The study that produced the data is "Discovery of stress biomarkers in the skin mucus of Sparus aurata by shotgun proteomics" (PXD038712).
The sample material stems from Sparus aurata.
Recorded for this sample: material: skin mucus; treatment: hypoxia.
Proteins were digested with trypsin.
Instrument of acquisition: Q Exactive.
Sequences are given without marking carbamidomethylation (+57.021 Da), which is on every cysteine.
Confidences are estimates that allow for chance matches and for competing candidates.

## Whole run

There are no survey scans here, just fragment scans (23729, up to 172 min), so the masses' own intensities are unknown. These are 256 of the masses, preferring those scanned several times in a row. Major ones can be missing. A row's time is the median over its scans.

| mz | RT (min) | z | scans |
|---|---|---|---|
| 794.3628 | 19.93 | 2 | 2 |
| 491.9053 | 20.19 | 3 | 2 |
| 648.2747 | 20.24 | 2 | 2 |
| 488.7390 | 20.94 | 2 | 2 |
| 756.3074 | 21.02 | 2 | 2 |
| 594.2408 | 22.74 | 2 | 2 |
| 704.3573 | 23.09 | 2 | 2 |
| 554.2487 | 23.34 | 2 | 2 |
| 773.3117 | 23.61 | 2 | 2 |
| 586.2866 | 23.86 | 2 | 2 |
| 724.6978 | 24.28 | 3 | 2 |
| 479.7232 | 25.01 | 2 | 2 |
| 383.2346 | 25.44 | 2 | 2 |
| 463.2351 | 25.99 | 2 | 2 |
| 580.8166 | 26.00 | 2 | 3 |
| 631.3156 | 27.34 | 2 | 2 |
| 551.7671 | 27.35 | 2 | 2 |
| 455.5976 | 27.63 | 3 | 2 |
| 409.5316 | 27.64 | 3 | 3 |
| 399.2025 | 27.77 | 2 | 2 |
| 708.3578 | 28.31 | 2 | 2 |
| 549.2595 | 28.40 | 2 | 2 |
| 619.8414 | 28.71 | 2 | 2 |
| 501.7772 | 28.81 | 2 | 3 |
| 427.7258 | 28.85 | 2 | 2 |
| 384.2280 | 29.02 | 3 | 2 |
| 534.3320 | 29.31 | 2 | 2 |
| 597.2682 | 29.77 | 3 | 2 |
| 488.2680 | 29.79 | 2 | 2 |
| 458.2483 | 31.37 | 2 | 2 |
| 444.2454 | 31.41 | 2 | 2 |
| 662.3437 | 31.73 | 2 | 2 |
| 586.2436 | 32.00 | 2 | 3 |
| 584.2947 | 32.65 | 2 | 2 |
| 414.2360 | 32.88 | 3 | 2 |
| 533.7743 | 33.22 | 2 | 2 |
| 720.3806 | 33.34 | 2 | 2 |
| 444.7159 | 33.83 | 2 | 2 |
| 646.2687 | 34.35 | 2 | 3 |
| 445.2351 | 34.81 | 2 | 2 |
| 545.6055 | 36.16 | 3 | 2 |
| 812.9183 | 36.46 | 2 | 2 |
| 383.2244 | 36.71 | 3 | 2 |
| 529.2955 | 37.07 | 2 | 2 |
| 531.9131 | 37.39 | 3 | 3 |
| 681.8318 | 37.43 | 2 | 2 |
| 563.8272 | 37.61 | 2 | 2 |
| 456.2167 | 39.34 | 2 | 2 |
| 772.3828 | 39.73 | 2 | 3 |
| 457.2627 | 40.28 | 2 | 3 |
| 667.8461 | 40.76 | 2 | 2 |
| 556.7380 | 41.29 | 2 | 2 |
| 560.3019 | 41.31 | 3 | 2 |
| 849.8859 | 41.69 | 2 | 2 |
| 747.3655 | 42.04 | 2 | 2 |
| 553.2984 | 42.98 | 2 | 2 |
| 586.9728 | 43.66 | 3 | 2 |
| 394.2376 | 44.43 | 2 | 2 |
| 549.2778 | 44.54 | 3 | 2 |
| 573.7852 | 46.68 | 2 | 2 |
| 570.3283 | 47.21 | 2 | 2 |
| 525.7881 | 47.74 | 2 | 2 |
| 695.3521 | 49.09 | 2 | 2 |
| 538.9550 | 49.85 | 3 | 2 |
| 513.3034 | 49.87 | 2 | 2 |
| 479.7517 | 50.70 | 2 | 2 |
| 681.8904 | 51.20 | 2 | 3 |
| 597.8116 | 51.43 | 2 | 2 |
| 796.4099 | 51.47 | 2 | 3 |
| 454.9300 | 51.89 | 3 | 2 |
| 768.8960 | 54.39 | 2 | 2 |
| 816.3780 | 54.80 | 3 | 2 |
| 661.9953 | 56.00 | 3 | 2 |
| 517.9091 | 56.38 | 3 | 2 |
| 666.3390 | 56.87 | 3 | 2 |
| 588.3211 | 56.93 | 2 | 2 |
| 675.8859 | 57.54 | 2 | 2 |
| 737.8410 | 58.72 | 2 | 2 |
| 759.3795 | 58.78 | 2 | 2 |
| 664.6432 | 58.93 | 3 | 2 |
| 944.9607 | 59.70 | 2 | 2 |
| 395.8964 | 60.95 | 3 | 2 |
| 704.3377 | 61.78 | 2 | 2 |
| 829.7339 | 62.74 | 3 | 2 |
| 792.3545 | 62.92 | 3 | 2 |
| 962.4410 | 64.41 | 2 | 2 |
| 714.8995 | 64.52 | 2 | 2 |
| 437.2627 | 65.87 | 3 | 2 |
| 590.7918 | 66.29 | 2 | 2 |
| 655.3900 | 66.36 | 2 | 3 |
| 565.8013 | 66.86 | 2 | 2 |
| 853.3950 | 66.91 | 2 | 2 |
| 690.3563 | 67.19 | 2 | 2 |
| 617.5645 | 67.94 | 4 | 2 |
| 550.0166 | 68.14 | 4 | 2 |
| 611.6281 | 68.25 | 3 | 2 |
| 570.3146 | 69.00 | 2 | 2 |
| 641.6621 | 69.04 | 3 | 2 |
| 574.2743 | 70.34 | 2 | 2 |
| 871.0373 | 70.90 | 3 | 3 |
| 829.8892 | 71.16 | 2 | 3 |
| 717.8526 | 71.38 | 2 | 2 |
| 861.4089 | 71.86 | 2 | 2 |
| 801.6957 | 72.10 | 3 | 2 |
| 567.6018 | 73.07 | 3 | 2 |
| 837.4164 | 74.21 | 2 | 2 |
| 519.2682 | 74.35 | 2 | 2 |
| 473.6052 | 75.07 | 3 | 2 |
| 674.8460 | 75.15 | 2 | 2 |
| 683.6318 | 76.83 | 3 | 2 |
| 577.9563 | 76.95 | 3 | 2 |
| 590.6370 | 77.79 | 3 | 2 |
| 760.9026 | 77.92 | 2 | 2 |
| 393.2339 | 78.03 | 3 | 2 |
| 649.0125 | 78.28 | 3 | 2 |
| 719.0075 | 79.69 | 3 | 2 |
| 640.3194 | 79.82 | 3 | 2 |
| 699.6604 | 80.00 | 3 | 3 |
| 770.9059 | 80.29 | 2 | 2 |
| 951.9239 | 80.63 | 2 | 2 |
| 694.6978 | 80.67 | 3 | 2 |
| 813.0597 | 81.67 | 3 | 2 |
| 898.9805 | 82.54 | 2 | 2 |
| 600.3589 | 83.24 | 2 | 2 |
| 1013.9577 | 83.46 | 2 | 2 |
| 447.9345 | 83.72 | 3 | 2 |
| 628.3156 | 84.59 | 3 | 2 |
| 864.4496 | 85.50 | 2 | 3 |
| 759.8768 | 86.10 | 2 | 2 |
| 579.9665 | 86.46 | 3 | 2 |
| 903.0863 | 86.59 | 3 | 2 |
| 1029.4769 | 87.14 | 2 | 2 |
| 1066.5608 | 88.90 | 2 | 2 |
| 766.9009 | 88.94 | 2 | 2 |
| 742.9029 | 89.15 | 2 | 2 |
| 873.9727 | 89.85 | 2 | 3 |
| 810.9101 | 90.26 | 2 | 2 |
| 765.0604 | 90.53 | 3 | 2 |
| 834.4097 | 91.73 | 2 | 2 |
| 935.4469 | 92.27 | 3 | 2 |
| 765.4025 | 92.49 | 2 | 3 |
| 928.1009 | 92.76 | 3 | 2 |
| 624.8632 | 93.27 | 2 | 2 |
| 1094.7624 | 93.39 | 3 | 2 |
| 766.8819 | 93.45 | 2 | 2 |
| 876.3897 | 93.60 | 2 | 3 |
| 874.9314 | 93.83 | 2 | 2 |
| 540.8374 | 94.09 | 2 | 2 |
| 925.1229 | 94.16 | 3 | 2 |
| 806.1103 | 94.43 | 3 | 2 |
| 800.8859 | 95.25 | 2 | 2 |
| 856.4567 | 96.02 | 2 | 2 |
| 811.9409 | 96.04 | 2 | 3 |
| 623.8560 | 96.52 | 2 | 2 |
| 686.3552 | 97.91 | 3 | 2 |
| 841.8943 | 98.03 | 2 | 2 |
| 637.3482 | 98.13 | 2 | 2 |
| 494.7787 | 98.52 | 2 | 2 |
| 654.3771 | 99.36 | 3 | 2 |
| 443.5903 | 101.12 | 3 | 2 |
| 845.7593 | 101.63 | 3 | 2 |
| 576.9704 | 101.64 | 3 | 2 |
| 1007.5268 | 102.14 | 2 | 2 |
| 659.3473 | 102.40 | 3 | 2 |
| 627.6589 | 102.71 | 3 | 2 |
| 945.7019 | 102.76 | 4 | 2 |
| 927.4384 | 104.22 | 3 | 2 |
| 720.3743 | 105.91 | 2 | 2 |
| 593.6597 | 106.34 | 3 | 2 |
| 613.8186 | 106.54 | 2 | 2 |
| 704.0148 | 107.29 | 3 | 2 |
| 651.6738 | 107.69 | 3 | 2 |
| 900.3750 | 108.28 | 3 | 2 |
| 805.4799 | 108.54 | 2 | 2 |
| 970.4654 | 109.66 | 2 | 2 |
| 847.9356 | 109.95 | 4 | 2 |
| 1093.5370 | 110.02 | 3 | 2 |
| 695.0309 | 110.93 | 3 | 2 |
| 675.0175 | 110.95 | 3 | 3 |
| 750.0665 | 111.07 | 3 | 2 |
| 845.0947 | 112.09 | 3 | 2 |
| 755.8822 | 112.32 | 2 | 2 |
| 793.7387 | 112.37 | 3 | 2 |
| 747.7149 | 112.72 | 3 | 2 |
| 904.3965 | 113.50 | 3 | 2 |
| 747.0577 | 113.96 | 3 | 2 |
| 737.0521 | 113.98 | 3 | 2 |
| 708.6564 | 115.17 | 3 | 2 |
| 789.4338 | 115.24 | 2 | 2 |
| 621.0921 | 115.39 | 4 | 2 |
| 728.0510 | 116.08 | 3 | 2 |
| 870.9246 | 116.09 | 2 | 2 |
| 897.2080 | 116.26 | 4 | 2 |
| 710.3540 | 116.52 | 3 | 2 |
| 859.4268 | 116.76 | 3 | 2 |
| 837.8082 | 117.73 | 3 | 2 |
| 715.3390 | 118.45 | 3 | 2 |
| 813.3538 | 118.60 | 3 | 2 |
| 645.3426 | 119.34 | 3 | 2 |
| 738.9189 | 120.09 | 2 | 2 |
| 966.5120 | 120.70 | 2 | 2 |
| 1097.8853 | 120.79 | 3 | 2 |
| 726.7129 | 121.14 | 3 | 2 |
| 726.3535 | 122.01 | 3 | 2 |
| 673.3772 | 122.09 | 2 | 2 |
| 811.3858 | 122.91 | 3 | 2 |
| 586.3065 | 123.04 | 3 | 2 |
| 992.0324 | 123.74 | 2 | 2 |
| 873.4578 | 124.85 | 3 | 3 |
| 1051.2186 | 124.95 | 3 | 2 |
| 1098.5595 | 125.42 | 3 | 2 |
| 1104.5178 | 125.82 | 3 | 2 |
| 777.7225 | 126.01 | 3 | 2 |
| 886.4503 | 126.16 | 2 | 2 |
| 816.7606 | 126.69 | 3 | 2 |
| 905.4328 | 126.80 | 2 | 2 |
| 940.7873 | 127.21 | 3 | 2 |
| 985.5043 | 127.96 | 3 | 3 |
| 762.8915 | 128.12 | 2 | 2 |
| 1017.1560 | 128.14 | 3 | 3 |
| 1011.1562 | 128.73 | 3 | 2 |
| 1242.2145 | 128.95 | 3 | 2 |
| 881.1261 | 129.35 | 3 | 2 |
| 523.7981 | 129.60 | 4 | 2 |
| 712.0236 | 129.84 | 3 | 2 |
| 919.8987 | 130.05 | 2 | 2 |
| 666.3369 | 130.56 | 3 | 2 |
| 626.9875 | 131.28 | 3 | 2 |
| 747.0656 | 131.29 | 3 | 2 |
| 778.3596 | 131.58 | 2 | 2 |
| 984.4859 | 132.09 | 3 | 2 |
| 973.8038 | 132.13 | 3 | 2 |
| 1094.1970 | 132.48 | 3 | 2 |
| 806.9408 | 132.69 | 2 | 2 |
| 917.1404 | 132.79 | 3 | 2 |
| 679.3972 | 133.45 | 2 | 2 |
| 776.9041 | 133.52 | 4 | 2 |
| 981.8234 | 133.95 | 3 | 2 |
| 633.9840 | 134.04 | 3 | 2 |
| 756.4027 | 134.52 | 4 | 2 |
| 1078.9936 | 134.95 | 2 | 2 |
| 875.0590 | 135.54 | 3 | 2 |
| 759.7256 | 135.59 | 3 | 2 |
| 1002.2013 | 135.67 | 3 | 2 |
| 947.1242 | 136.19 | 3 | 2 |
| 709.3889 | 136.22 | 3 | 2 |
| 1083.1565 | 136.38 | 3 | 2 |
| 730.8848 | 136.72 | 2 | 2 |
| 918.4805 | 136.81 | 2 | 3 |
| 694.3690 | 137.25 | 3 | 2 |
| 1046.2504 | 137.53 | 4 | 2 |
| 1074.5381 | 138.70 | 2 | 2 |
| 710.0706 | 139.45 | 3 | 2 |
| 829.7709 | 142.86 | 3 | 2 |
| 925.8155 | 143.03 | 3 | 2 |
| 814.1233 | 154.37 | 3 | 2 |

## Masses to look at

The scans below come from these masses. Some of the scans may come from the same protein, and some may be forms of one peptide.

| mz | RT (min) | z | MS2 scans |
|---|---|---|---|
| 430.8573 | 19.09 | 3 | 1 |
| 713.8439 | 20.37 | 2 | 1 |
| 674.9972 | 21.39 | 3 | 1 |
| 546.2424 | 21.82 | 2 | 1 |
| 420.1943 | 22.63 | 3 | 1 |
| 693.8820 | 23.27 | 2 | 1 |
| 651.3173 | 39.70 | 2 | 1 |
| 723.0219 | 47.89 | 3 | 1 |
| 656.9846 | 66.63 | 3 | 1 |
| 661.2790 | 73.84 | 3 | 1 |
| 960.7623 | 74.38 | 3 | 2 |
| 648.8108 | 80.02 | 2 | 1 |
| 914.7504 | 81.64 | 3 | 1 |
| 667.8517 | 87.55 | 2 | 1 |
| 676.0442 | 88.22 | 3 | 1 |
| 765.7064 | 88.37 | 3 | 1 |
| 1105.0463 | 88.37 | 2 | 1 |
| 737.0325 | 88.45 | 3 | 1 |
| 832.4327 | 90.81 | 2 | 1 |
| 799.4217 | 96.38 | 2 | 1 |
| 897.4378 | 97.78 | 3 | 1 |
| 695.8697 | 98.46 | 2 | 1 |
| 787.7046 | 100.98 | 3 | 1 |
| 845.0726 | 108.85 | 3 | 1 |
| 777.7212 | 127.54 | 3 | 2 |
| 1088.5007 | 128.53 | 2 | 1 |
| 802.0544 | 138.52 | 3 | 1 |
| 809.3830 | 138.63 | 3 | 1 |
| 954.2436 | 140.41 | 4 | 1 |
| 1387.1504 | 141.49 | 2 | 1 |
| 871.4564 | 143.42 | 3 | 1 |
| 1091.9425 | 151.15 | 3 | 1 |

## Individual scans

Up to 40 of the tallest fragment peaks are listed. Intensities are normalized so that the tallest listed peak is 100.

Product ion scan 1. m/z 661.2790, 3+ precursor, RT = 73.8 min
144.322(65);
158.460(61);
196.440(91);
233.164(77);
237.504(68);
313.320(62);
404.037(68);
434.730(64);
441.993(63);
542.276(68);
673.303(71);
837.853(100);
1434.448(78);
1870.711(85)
Ranked matches: unknown

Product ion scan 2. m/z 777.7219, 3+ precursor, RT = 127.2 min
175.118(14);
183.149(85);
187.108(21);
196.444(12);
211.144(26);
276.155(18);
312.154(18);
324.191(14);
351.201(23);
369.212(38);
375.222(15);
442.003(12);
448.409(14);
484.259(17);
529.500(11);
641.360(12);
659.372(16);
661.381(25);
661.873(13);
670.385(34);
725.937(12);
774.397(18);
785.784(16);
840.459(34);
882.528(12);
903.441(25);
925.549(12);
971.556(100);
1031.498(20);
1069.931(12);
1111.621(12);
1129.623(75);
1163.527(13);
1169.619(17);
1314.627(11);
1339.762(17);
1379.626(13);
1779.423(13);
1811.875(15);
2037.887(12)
Ranked matches:
* IRELEAQISEMQEDLELER (prob. 0.90)
Source protein: Myosin-9 (MYH9, A0A671YFK1)
Ion assignments:
175.12	y1
659.37	y5
774.40	y6
903.44	y7
1031.50	y8
641.36	b5
840.46	b7
1169.62	b10

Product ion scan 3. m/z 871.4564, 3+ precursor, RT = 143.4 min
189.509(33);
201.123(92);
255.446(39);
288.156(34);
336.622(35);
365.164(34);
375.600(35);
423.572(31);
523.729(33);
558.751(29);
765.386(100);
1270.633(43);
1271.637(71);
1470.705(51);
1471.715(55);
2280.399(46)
Ranked matches:
* SLSSLGNVISALAEGTAYIPYRDSK (prob. 0.60)
Source protein: Kinesin-like protein (KIF5B, A0A671WMP3), if the peptide is right
Ion assignments:
765.39	y6
1270.63	y11
1470.71	y13
201.12	b2
288.16	b3
1471.72	y13 iso1

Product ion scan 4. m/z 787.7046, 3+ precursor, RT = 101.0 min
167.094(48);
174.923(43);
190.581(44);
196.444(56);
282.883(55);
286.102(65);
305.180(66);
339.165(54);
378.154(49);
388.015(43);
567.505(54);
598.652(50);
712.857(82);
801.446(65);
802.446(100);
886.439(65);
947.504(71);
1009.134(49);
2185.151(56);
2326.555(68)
Ranked matches:
* ESSVNWSFPDQHSVEVLDGTK (prob. 0.60)
Source protein: Adenosine deaminase RNA specific (adar, A0A671WCS5), if the peptide is right
Ion assignments:
305.18	y3
947.50	y9
712.86	y13^2
286.10	b3-H2O

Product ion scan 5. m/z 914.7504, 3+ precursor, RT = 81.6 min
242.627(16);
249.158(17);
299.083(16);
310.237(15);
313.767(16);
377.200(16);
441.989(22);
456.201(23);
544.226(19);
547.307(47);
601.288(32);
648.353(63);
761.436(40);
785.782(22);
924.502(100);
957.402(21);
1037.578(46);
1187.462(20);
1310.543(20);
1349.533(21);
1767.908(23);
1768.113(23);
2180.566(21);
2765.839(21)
Ranked matches:
* EMGRPEEQDDSENSTIYITGLTEK (prob. 0.90)
Source protein: EWS RNA-binding protein 1b (ewsr1b, A0A671V4D0)
Ion assignments:
377.20	y3
547.31	y5
648.35	y6
761.44	y7
924.50	y8
1037.58	y9
957.40	b8
1187.46	b10
456.20	b4-H2O

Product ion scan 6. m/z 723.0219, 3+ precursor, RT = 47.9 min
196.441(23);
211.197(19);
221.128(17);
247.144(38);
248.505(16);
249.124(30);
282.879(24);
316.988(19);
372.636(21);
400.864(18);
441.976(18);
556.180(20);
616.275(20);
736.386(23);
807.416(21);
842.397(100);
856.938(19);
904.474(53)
Ranked matches:
* VFTPETNGSATGTPASSSSQLK (prob. 0.60)
Source protein: LIM domain and actin binding 1a (lima1a, A0A671V811), if the peptide is right
Ion assignments:
736.39	y7
807.42	y8
904.47	y9
247.14	b2

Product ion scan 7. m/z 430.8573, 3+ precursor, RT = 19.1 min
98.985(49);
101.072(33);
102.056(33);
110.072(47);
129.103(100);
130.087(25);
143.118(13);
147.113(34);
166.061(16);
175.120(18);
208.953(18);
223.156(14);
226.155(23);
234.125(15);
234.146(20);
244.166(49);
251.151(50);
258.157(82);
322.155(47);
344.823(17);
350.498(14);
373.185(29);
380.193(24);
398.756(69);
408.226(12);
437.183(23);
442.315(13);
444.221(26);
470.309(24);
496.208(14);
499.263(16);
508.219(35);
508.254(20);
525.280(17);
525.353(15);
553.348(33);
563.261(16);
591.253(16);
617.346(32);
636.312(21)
Ranked matches:
* LHEQQM[Oxidation]ADM[Oxidation]R (prob. 0.99)
Source protein: Myosin-9 (MYH9, A0A671YFK1)
Ion assignments:
175.12	y1
322.16	y2
437.18	y3
508.22	y4
251.15	b2
380.19	b3
508.25	b4
636.31	b5
258.16	y2-CH4SO
373.19	y3-CH4SO
444.22	y4-CH4SO
591.25	y5-CH4SO
223.16	a2
101.07	imm(Q)
102.06	imm(E)
110.07	imm(H)

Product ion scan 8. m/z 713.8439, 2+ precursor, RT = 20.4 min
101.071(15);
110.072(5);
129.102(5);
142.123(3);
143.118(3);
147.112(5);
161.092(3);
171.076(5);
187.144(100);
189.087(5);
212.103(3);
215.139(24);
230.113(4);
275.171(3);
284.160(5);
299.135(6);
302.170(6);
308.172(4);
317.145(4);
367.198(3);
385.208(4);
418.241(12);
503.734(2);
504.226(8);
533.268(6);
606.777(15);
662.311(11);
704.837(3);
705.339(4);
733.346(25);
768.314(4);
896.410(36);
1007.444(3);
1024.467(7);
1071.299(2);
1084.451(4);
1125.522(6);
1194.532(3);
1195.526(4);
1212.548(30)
Ranked matches:
* TISTQYAEDRDK (prob. 0.99)
Source protein: Myosin-9 (MYH9, A0A671YFK1)
Ion assignments:
147.11	y1
418.24	y3
533.27	y4
662.31	y5
733.35	y6
896.41	y7
1024.47	y8
1125.52	y9
1212.55	y10
606.78	y10^2
215.14	b2
302.17	b3
129.10	y1-H2O
1007.44	y8-NH3
503.73	y8-H2O^2
504.23	y8-NH3^2
1194.53	y10-H2O
1195.53	y10-NH3
284.16	b3-H2O
385.21	b4-H2O
187.14	a2
704.84	p-H2O^2
161.09	ST-CO internal
171.08	ST-H2O internal
189.09	ST internal
212.10	TQ-H2O internal
230.11	TQ internal
299.14	STQ-H2O internal
317.15	STQ internal
101.07	imm(Q)
705.34	p-H2O^2 iso1

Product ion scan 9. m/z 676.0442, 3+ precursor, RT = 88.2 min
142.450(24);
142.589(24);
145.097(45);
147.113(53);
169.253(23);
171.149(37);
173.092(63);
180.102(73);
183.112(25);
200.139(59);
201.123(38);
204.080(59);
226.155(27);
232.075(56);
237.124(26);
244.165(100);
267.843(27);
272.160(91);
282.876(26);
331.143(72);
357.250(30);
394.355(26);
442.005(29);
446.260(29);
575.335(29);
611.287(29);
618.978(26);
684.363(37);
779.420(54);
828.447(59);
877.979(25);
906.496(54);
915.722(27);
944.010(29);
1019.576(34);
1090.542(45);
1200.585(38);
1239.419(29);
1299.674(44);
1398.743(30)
Ranked matches:
* TAVVVGTVTDDVRIQDLPK (prob. 0.90)
Source protein: Ribosomal protein L18 (RPL18, A0A671XAA5)
Ion assignments:
147.11	y1
244.17	y2
357.25	y3
1299.67	y11
1398.74	y12
828.45	y15^2
877.98	y16^2
173.09	b2
272.16	b3
226.16	y2-H2O
145.10	a2

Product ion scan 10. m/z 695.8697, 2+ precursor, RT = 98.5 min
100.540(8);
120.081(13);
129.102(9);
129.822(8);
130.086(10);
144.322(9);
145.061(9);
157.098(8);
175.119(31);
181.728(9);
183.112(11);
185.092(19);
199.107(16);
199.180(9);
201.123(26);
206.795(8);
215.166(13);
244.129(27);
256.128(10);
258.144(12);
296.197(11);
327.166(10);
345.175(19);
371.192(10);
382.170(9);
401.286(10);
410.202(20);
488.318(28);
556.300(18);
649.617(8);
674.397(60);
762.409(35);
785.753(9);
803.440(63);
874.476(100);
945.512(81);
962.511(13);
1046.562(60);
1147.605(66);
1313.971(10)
Ranked matches:
* SGVTTAAEWSLLR (prob. 0.99)
Source protein: Si:ch211-210b2.2 (LOC115569421, A0A671TK12)
Ion assignments:
175.12	y1
401.29	y3
488.32	y4
674.40	y5
803.44	y6
874.48	y7
945.51	y8
1046.56	y9
1147.61	y10
145.06	b2
244.13	b3
345.18	b4
327.17	b4-H2O
129.10	GV-CO internal
157.10	GV internal
183.11	VT-H2O internal
201.12	VT internal
258.14	GVT internal

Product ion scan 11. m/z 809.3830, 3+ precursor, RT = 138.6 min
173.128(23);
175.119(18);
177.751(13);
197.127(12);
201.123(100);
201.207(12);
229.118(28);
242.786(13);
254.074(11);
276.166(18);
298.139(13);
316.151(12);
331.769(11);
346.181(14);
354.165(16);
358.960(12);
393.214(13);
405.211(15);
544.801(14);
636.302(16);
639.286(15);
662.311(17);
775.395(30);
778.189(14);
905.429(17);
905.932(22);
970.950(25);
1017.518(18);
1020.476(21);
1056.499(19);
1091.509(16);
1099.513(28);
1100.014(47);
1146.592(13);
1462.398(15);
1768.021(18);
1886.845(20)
Ranked matches:
* DLSATESQLQDAQELLQEETR and a sodium ion in place of a proton (+21.982 Da), position not fixed by the fragments (prob. 0.90)
Source protein: Myosin-9 (MYH9, A0A671YFK1)
Ion assignments:
175.12	y1
276.17	y2
405.21	y3
662.31	y5
775.40	y6
1017.52	y8
905.43	y15^2
1020.48	y17^2
1099.51	y19^2
229.12	b2
316.15	b3
298.14	b3-H2O
201.12	a2
905.93	y15^2 iso1
1100.01	y19^2 iso1

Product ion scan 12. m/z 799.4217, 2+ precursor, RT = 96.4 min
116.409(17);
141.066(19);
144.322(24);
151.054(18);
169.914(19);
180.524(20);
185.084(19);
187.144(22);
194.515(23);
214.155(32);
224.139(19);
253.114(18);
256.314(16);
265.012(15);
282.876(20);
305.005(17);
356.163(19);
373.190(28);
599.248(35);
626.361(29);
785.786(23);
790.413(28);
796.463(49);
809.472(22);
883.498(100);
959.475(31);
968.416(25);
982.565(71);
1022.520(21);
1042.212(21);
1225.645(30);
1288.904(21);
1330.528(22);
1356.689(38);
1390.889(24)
Ranked matches:
* QLMNEVSGLSLGPPR (prob. 0.90)
Source protein: N-acetylneuraminate lyase (npl, A0A671X4G8)
Ion assignments:
626.36	y6
796.46	y8
883.50	y9
982.57	y10
1225.65	y12
1356.69	y13
373.19	b3
224.14	b2-H2O
356.16	b3-NH3
599.25	b5-NH3
214.16	a2
790.41	p-H2O^2

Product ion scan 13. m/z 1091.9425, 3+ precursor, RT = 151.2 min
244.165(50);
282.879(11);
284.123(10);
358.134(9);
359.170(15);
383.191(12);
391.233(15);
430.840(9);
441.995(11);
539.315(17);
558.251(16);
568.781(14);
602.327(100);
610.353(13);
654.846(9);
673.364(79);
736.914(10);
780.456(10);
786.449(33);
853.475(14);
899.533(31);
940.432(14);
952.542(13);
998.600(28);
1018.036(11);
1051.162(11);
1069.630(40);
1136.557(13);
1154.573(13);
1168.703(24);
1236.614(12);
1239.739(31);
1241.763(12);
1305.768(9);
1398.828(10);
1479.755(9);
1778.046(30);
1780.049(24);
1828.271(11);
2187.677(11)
Ranked matches:
* TVNENPGEVTLVATAPLTNLAVAVLLAPNFPK (prob. 0.90)
Source protein: a variant or close relative of Inosine-uridine preferring nucleoside hydrolase-like (LOC115576895, A0A671UFI0)
Ion assignments:
244.17	y2
391.23	y3
602.33	y5
673.36	y6
786.45	y7
899.53	y8
998.60	y9
1069.63	y10
1168.70	y11
1239.74	y12
1778.05	y17
558.25	b5
940.43	b9
1154.57	b11
1136.56	b11-H2O
1236.61	b12-NH3
284.12	PGE internal
358.13	NEN internal
359.17	PNF internal
383.19	PGEV internal
539.32	PLTNL internal
610.35	PLTNLA internal

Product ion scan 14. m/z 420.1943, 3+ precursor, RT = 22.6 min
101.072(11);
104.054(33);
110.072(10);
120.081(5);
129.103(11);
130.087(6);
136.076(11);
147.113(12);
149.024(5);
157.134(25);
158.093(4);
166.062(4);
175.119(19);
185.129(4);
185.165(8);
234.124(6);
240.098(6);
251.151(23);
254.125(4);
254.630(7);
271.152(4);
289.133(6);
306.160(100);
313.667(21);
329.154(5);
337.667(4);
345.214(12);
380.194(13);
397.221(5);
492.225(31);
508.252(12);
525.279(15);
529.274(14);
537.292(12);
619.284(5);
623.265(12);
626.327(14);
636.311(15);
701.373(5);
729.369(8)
Relative to scan 7, this peptide measures about 31.99 Da lighter. Shared peaks include that scan's b2, b3, b4, b5 and y1.
Ranked matches:
* LHEQQMADMR (prob. 0.99)
Source protein: Myosin-9 (MYH9, A0A671YFK1)
Ion assignments:
175.12	y1
306.16	y2
492.23	y4
623.27	y5
251.15	b2
380.19	b3
508.25	b4
254.63	b4^2
636.31	b5
158.09	y1-NH3
289.13	y2-NH3
619.28	b5-NH3
101.07	imm(Q)
104.05	imm(M)
110.07	imm(H)

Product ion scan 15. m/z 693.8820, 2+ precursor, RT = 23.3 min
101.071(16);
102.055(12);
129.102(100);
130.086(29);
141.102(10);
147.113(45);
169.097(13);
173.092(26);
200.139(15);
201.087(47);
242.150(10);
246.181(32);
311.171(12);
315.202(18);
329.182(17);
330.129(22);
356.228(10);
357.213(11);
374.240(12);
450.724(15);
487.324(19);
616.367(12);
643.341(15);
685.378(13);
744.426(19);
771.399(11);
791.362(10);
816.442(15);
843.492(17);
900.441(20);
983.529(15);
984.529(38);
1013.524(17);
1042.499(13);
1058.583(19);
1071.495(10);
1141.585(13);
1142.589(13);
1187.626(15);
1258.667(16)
Ranked matches:
* KAESQVQELQVK (prob. 0.99)
Source protein: Myosin-9 (MYH9, A0A671YFK1)
Ion assignments:
147.11	y1
246.18	y2
374.24	y3
487.32	y4
616.37	y5
744.43	y6
843.49	y7
1058.58	y9
1187.63	y10
1258.67	y11
200.14	b2
329.18	b3
643.34	b6
771.40	b7
900.44	b8
450.72	b8^2
1013.52	b9
1141.59	b10
129.10	y1-H2O
130.09	y1-NH3
356.23	y3-H2O
357.21	y3-NH3
311.17	b3-H2O
173.09	AE-CO internal
201.09	AE internal
242.15	LQ internal
101.07	imm(Q)
102.06	imm(E)
1142.59	b10 iso1

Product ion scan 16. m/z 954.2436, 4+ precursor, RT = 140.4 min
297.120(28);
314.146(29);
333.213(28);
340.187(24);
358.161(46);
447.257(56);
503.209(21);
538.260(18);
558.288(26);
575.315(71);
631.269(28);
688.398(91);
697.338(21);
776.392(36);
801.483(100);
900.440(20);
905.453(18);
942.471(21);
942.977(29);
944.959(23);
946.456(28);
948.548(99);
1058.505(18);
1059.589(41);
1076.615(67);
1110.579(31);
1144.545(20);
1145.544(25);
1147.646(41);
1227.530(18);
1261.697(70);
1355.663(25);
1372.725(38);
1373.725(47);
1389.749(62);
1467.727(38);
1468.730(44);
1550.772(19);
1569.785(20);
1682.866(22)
Ranked matches:
* IDEPLEGSEDRIITITGTQDQIQNAQFLLQNSVK (prob. 0.90)
Source protein: Heterogeneous nuclear ribonucleoprotein K (HNRNPK, A0A671V346)
Ion assignments:
333.21	y3
447.26	y4
575.32	y5
688.40	y6
801.48	y7
948.55	y8
1076.62	y9
1147.65	y10
1261.70	y11
1389.75	y12
358.16	b3
697.34	b6
1467.73	b13
558.29	y5-NH3
1059.59	y9-NH3
1372.73	y12-NH3
1550.77	b14-H2O
314.15	QNA internal
340.19	EPL internal
1373.73	y12-NH3 iso1
1468.73	b13 iso1

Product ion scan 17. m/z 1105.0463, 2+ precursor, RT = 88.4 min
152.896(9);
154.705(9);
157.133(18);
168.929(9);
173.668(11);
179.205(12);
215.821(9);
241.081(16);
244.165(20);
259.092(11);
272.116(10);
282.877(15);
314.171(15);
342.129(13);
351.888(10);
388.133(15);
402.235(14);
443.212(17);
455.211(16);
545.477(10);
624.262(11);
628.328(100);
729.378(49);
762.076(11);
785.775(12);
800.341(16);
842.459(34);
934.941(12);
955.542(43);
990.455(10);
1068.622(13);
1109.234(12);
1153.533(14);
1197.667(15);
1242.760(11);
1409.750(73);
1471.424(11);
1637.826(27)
Ranked matches:
* AIEEEGGNPDEIILTPESAPK (prob. 0.99)
Source protein: Scaffold attachment factor B (safb, A0A671VNI5)
Ion assignments:
244.17	y2
402.24	y4
628.33	y6
729.38	y7
842.46	y8
955.54	y9
1068.62	y10
1197.67	y11
1409.75	y13
1637.83	y16
314.17	b3
443.21	b4
800.34	b8
157.13	a2
241.08	EE-H2O internal
259.09	EE internal
342.13	PDE internal
388.13	EEE internal
455.21	PDEI internal

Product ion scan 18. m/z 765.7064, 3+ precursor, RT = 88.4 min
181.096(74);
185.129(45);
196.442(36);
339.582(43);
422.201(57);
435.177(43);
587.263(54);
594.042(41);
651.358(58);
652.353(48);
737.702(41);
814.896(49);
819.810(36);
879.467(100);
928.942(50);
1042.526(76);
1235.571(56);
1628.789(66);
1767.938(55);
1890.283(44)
Ranked matches:
* QPVNPMPSSSLDYLDNAYRK (prob. 0.90)
Source protein: N-acetylglucosamine-6-sulfatase (gnsb, A0A671YUG8)
Ion assignments:
651.36	y5
879.47	y7
1042.53	y8
1628.79	y14
814.90	y14^2
928.94	y16^2
422.20	b4-NH3
1235.57	b12-H2O
587.26	PSSSLD internal

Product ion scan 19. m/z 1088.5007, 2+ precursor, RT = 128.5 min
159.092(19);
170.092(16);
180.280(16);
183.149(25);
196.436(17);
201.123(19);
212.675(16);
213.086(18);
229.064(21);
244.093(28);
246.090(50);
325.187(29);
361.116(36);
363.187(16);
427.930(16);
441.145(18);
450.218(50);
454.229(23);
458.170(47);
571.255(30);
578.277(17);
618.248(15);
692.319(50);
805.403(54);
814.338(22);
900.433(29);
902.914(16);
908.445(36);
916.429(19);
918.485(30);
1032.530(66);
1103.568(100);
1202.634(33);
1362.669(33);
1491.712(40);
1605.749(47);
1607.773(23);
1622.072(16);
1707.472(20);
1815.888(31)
Ranked matches:
* NMDPLNECVANLLNQSTDK (prob. 0.99)
Source protein: Myosin-9 (MYH9, A0A671YFK1)
Ion assignments:
363.19	y3
450.22	y4
578.28	y5
692.32	y6
805.40	y7
918.49	y8
1032.53	y9
1103.57	y10
1202.63	y11
1362.67	y12
1491.71	y13
1605.75	y14
1815.89	y16
908.45	y16^2
246.09	b2
361.12	b3
458.17	b4
571.26	b5
814.34	b7
229.06	b2-NH3
441.15	b4-NH3
213.09	DP internal
244.09	NE internal
325.19	PLN internal
454.23	PLNE internal

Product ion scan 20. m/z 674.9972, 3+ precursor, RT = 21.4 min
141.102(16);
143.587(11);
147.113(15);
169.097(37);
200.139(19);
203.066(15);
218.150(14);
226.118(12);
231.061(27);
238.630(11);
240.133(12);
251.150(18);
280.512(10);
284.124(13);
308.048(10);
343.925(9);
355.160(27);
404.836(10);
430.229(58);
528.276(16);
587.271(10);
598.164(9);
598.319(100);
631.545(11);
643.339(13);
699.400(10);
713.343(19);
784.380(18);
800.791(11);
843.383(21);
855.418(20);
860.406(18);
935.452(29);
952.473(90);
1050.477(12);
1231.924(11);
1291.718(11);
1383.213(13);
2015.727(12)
Ranked matches:
* DDAKPTSQRAPAADPAPDAK picked at isotope +1 (prob. 0.50)
* DDAKPTSQ[Deamidated]RAPAADPAPDAK (prob. 0.40)
Either deamidation, or the instrument picked a heavier isotope.
Source protein: La ribonucleoprotein 1, translational regulator (LARP1, A0A671Y6Q2)
Ion assignments (best match):
147.11	y1
218.15	y2
430.23	y4
598.32	y6
713.34	y7
784.38	y8
855.42	y9
952.47	y10
231.06	b2
843.38	b8
200.14	y2-H2O
935.45	y10-NH3
203.07	a2
141.10	AP-CO internal
169.10	AP internal
240.13	APA internal
284.12	ADP internal
355.16	PAAD internal

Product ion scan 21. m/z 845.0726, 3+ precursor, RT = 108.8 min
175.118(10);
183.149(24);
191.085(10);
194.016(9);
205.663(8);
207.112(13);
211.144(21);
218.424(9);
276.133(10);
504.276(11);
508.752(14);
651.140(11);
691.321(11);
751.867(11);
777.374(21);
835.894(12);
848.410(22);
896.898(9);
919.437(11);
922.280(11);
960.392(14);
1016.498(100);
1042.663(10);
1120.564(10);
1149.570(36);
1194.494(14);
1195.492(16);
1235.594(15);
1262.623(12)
Ranked matches:
* FSPLCVSCNEPIIPAAGSEETVR (prob. 0.90)
Source protein: Zyxin (zyx, A0A671WFN3)
Ion assignments:
175.12	y1
504.28	y4
777.37	y7
848.41	y8
919.44	y9
1016.50	y10
508.75	y10^2
1194.49	b10
207.11	a2
183.15	PL-CO internal
211.14	PL internal
1195.49	b10 iso1

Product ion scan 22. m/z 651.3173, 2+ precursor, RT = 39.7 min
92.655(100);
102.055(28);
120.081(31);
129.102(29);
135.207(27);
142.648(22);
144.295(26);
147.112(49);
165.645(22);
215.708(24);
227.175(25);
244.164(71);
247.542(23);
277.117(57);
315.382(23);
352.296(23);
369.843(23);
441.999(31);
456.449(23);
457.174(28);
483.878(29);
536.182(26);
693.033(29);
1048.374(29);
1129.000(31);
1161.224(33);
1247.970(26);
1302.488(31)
Ranked matches: unassigned

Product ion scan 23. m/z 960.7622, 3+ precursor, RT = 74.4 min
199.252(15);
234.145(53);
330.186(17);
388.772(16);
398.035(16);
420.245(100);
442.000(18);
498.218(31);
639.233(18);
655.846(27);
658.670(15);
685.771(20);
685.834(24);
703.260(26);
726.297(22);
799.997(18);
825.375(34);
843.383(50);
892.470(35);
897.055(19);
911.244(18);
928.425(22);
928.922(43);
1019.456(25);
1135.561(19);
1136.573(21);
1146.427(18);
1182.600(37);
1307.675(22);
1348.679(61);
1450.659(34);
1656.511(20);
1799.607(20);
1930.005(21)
Ranked matches:
* EVGDTQNVPEETMDAENESSQAVSVSK (prob. 0.60)
Source protein: Scaffold attachment factor B (safb, A0A671VNI5), if the peptide is right
Ion assignments:
234.15	y2
420.25	y4
892.47	y9
1135.56	y11
1450.66	y14
1019.46	y19^2
843.38	b8
726.30	b7-H2O
825.38	b8-H2O
703.26	PEETMD internal
1136.57	y11 iso1

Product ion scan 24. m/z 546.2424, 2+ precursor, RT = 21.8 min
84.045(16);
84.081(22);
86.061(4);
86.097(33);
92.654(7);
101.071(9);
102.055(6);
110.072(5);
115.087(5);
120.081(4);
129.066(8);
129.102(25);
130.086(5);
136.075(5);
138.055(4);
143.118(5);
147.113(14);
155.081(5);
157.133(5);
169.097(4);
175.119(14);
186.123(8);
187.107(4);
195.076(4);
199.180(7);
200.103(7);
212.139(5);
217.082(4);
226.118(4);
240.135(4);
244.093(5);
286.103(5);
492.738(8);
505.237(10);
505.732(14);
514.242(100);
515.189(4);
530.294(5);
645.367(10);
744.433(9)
Ranked matches: none found

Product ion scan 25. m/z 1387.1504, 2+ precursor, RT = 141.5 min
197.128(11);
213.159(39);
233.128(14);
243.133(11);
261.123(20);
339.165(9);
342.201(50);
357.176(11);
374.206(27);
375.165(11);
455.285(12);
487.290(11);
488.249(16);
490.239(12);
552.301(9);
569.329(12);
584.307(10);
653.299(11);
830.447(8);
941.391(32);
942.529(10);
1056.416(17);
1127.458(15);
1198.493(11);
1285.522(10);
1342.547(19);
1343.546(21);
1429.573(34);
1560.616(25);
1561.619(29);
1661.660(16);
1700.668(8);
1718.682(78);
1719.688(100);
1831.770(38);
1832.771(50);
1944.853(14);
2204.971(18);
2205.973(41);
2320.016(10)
Ranked matches:
* VIEINPYLLGTMSGSAADCQYWER (prob. 0.99)
Source protein: Proteasome subunit beta (PSMB8, A0A671XE65)
Ion assignments:
490.24	y3
653.30	y4
941.39	y6
1056.42	y7
1127.46	y8
1198.49	y9
1285.52	y10
1342.55	y11
1429.57	y12
1560.62	y13
1661.66	y14
1718.68	y15
1831.77	y16
1944.85	y17
2204.97	y19
213.16	b2
342.20	b3
455.29	b4
569.33	b5
942.53	b8
1700.67	y15-H2O
552.30	b5-NH3
233.13	PY-CO internal
243.13	IE internal
261.12	PY internal
339.17	EIN-H2O internal
357.18	EIN internal
374.21	PYL internal
375.17	NPY internal
487.29	PYLL internal
488.25	INPY internal
1343.55	y11 iso1
1561.62	y13 iso1
1719.69	y15 iso1
1832.77	y16 iso1
2205.97	y19 iso1

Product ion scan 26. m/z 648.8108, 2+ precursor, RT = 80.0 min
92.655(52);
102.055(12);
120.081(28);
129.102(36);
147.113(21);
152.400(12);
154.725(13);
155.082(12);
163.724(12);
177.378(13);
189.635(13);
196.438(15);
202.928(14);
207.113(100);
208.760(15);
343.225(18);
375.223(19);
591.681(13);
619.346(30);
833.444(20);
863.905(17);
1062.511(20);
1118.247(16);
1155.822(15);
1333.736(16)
Ranked matches:
* SFNDDVMLVEK (prob. 0.99)
Source protein: Methylcrotonoyl-CoA carboxylase subunit alpha, mitochondrial (MCCC1, A0A671UIY4)
Ion assignments:
147.11	y1
375.22	y3
619.35	y5
833.44	y7
1062.51	y9
129.10	y1-H2O
207.11	a2
102.06	imm(E)
120.08	imm(F)

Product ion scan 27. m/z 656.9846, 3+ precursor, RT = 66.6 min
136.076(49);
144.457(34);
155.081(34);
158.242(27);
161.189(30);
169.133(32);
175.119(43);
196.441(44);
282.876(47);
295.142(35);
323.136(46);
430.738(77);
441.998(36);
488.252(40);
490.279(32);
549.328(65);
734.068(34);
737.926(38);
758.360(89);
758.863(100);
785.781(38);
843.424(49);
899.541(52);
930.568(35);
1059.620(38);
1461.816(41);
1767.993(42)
Ranked matches:
* EGPGLYYVDDNGTRLSGR (prob. 0.90)
Source protein: Proteasome subunit beta (PSMB8, A0A671XE65)
Ion assignments:
175.12	y1
430.74	y8^2
488.25	y9^2
758.36	y13^2
843.42	y15^2
323.14	b4-H2O
136.08	imm(Y)
758.86	y13^2 iso1

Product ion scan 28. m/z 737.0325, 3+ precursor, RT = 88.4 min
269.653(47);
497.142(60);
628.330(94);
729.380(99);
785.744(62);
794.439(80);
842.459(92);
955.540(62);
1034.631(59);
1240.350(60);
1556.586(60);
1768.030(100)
The same neutral mass as scan 17, in a different charge state and at about the same time. Shared peaks include that scan's y6, y7, y8 and y9.
Ranked matches:
* AIEEEGGNPDEIILTPESAPK (prob. 0.60)
Source protein: Scaffold attachment factor B (safb, A0A671VNI5), if the peptide is right
Ion assignments:
628.33	y6
729.38	y7
842.46	y8
955.54	y9

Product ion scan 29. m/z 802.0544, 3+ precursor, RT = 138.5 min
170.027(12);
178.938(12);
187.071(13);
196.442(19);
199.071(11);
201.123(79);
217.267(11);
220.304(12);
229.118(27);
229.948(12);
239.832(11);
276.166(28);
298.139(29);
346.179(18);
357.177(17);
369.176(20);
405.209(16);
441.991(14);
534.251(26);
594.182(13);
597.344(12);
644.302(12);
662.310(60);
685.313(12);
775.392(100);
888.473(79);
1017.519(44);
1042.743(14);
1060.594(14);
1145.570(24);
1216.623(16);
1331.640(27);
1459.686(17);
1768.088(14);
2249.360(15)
Against scan 11, the neutral mass is about 21.99 Da lighter. The peaks in common include scan 11's b2, y2, y3, y5, y6 and y8.
Ranked matches:
* DLSATESQLQDAQELLQEETR (prob. 0.99)
Source protein: Myosin-9 (MYH9, A0A671YFK1)
Ion assignments:
276.17	y2
405.21	y3
534.25	y4
662.31	y5
775.39	y6
888.47	y7
1017.52	y8
1145.57	y9
1216.62	y10
1331.64	y11
1459.69	y12
229.12	b2
644.30	y5-H2O
298.14	b3-H2O
369.18	b4-H2O
201.12	a2
187.07	DA internal
357.18	LQD internal

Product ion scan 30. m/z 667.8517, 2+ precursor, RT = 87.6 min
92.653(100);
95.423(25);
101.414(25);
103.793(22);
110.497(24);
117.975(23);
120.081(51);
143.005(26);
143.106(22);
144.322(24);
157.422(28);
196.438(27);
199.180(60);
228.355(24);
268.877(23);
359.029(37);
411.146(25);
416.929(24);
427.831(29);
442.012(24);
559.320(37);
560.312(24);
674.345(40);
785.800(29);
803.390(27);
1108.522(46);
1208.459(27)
Ranked matches:
* LISAFEN[Deamidated]GDIVR (prob. 0.85)
Source protein: N-acetylneuraminate lyase (npl, A0A671X4G8)
Ion assignments:
559.32	y5
674.35	y6
803.39	y7
1108.52	y10
199.18	a2
120.08	imm(F)

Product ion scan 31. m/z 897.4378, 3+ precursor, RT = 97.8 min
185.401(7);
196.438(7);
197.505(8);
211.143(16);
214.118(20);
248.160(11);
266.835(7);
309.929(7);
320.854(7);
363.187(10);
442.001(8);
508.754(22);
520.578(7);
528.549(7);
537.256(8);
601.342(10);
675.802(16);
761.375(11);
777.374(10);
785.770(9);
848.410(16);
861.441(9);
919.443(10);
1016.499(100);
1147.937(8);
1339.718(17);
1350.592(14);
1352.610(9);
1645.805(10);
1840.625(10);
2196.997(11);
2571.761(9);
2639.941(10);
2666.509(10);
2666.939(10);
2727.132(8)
Ranked matches:
* RFSPLCVSCNEPIIPAAGSEETVR picked at isotope +1 (prob. 0.90)
Source protein: Zyxin (zyx, A0A671WFN3)
Ion assignments:
777.37	y7
848.41	y8
919.44	y9
1016.50	y10
508.75	y10^2
1339.72	y13
601.34	b5
761.38	b6
1350.59	b11
675.80	b11^2
211.14	PL internal

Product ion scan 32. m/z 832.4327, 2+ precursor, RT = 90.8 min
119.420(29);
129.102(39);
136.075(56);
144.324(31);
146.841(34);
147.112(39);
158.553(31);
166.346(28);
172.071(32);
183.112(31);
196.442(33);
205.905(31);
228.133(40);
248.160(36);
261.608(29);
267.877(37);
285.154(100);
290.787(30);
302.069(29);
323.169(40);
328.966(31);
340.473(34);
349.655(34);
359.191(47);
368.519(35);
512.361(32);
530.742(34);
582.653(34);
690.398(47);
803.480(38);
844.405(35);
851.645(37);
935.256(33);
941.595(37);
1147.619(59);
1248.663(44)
Ranked matches:
* INGMTTENLSLLETK (prob. 0.99)
Source protein: Tight junction protein 3 (tjp3, A0A671U5G7)
Ion assignments:
147.11	y1
248.16	y2
690.40	y6
803.48	y7
1147.62	y10
1248.66	y11
228.13	b2
285.15	b3
129.10	y1-H2O
359.19	y3-H2O

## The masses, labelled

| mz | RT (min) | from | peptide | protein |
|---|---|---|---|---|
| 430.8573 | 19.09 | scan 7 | LHEQQM[Oxidation]ADM[Oxidation]R | MYH9 |
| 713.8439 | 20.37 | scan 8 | TISTQYAEDRDK | MYH9 |
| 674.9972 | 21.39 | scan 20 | DDAKPTSQRAPAADPAPDAK picked at isotope +1 (uncertain) | LARP1 |
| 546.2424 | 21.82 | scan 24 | not assigned | - |
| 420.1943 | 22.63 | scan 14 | LHEQQMADMR | MYH9 |
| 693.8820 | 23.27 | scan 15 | KAESQVQELQVK | MYH9 |
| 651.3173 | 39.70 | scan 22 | not assigned | - |
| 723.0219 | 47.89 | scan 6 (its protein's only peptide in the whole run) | VFTPETNGSATGTPASSSSQLK (uncertain) | lima1a, if the peptide is right (rests on one peptide) |
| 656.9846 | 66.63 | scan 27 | EGPGLYYVDDNGTRLSGR | PSMB8 |
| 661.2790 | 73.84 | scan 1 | not assigned | - |
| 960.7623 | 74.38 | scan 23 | EVGDTQNVPEETMDAENESSQAVSVSK (uncertain) | safb, if the peptide is right |
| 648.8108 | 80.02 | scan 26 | SFNDDVMLVEK | MCCC1 |
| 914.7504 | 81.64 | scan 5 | EMGRPEEQDDSENSTIYITGLTEK | ewsr1b |
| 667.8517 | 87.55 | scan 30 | LISAFEN[Deamidated]GDIVR | npl |
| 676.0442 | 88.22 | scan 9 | TAVVVGTVTDDVRIQDLPK | RPL18 |
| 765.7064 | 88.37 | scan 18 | QPVNPMPSSSLDYLDNAYRK | gnsb |
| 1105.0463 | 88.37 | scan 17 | AIEEEGGNPDEIILTPESAPK | safb |
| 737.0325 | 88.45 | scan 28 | AIEEEGGNPDEIILTPESAPK (uncertain) | safb, if the peptide is right |
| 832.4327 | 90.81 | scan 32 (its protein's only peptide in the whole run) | INGMTTENLSLLETK | tjp3 (rests on one peptide) |
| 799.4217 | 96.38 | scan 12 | QLMNEVSGLSLGPPR | npl |
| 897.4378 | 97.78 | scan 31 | RFSPLCVSCNEPIIPAAGSEETVR picked at isotope +1 | zyx |
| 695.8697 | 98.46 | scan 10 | SGVTTAAEWSLLR | Si:ch211-210b2.2 (A0A671TK12) |
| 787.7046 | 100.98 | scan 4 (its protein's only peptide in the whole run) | ESSVNWSFPDQHSVEVLDGTK (uncertain) | adar, if the peptide is right (rests on one peptide) |
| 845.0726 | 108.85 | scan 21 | FSPLCVSCNEPIIPAAGSEETVR | zyx |
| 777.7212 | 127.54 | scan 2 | IRELEAQISEMQEDLELER | MYH9 |
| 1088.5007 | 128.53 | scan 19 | NMDPLNECVANLLNQSTDK | MYH9 |
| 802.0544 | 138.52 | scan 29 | DLSATESQLQDAQELLQEETR | MYH9 |
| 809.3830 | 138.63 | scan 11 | DLSATESQLQDAQELLQEETR and a sodium ion in place of a proton (+21.982 Da), position not fixed by the fragments | MYH9 |
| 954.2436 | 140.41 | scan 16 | IDEPLEGSEDRIITITGTQDQIQNAQFLLQNSVK | HNRNPK |
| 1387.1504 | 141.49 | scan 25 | VIEINPYLLGTMSGSAADCQYWER | PSMB8 |
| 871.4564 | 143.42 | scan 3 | SLSSLGNVISALAEGTAYIPYRDSK (uncertain) | KIF5B, if the peptide is right |
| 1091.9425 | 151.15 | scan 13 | TVNENPGEVTLVATAPLTNLAVAVLLAPNFPK | a variant or close relative of Inosine-uridine preferring nucleoside hydrolase-like (A0A671UFI0) |

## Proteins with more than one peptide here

- Scans 2, 7, 8, 11, 14, 15, 19 and 29: 6 peptides of Myosin-9 (MYH9, A0A671YFK1). These scans cover residues 593-611, 1110-1128, 1186-1195, 1253-1264, 1306-1326 and 1459-1470 of its 1960 residues.
- Scans 12 and 30: 2 peptides of N-acetylneuraminate lyase (npl, A0A671X4G8). These scans cover residues 233-244 and 271-285 of its 310 residues.
- Scans 21 and 31: 2 peptides of Zyxin (zyx, A0A671WFN3). These scans cover residues 550-573 of its 626 residues.
- Scans 25 and 27: 2 peptides of Proteasome subunit beta (PSMB8, A0A671XE65). These scans cover residues 105-128 and 178-195 of its 275 residues.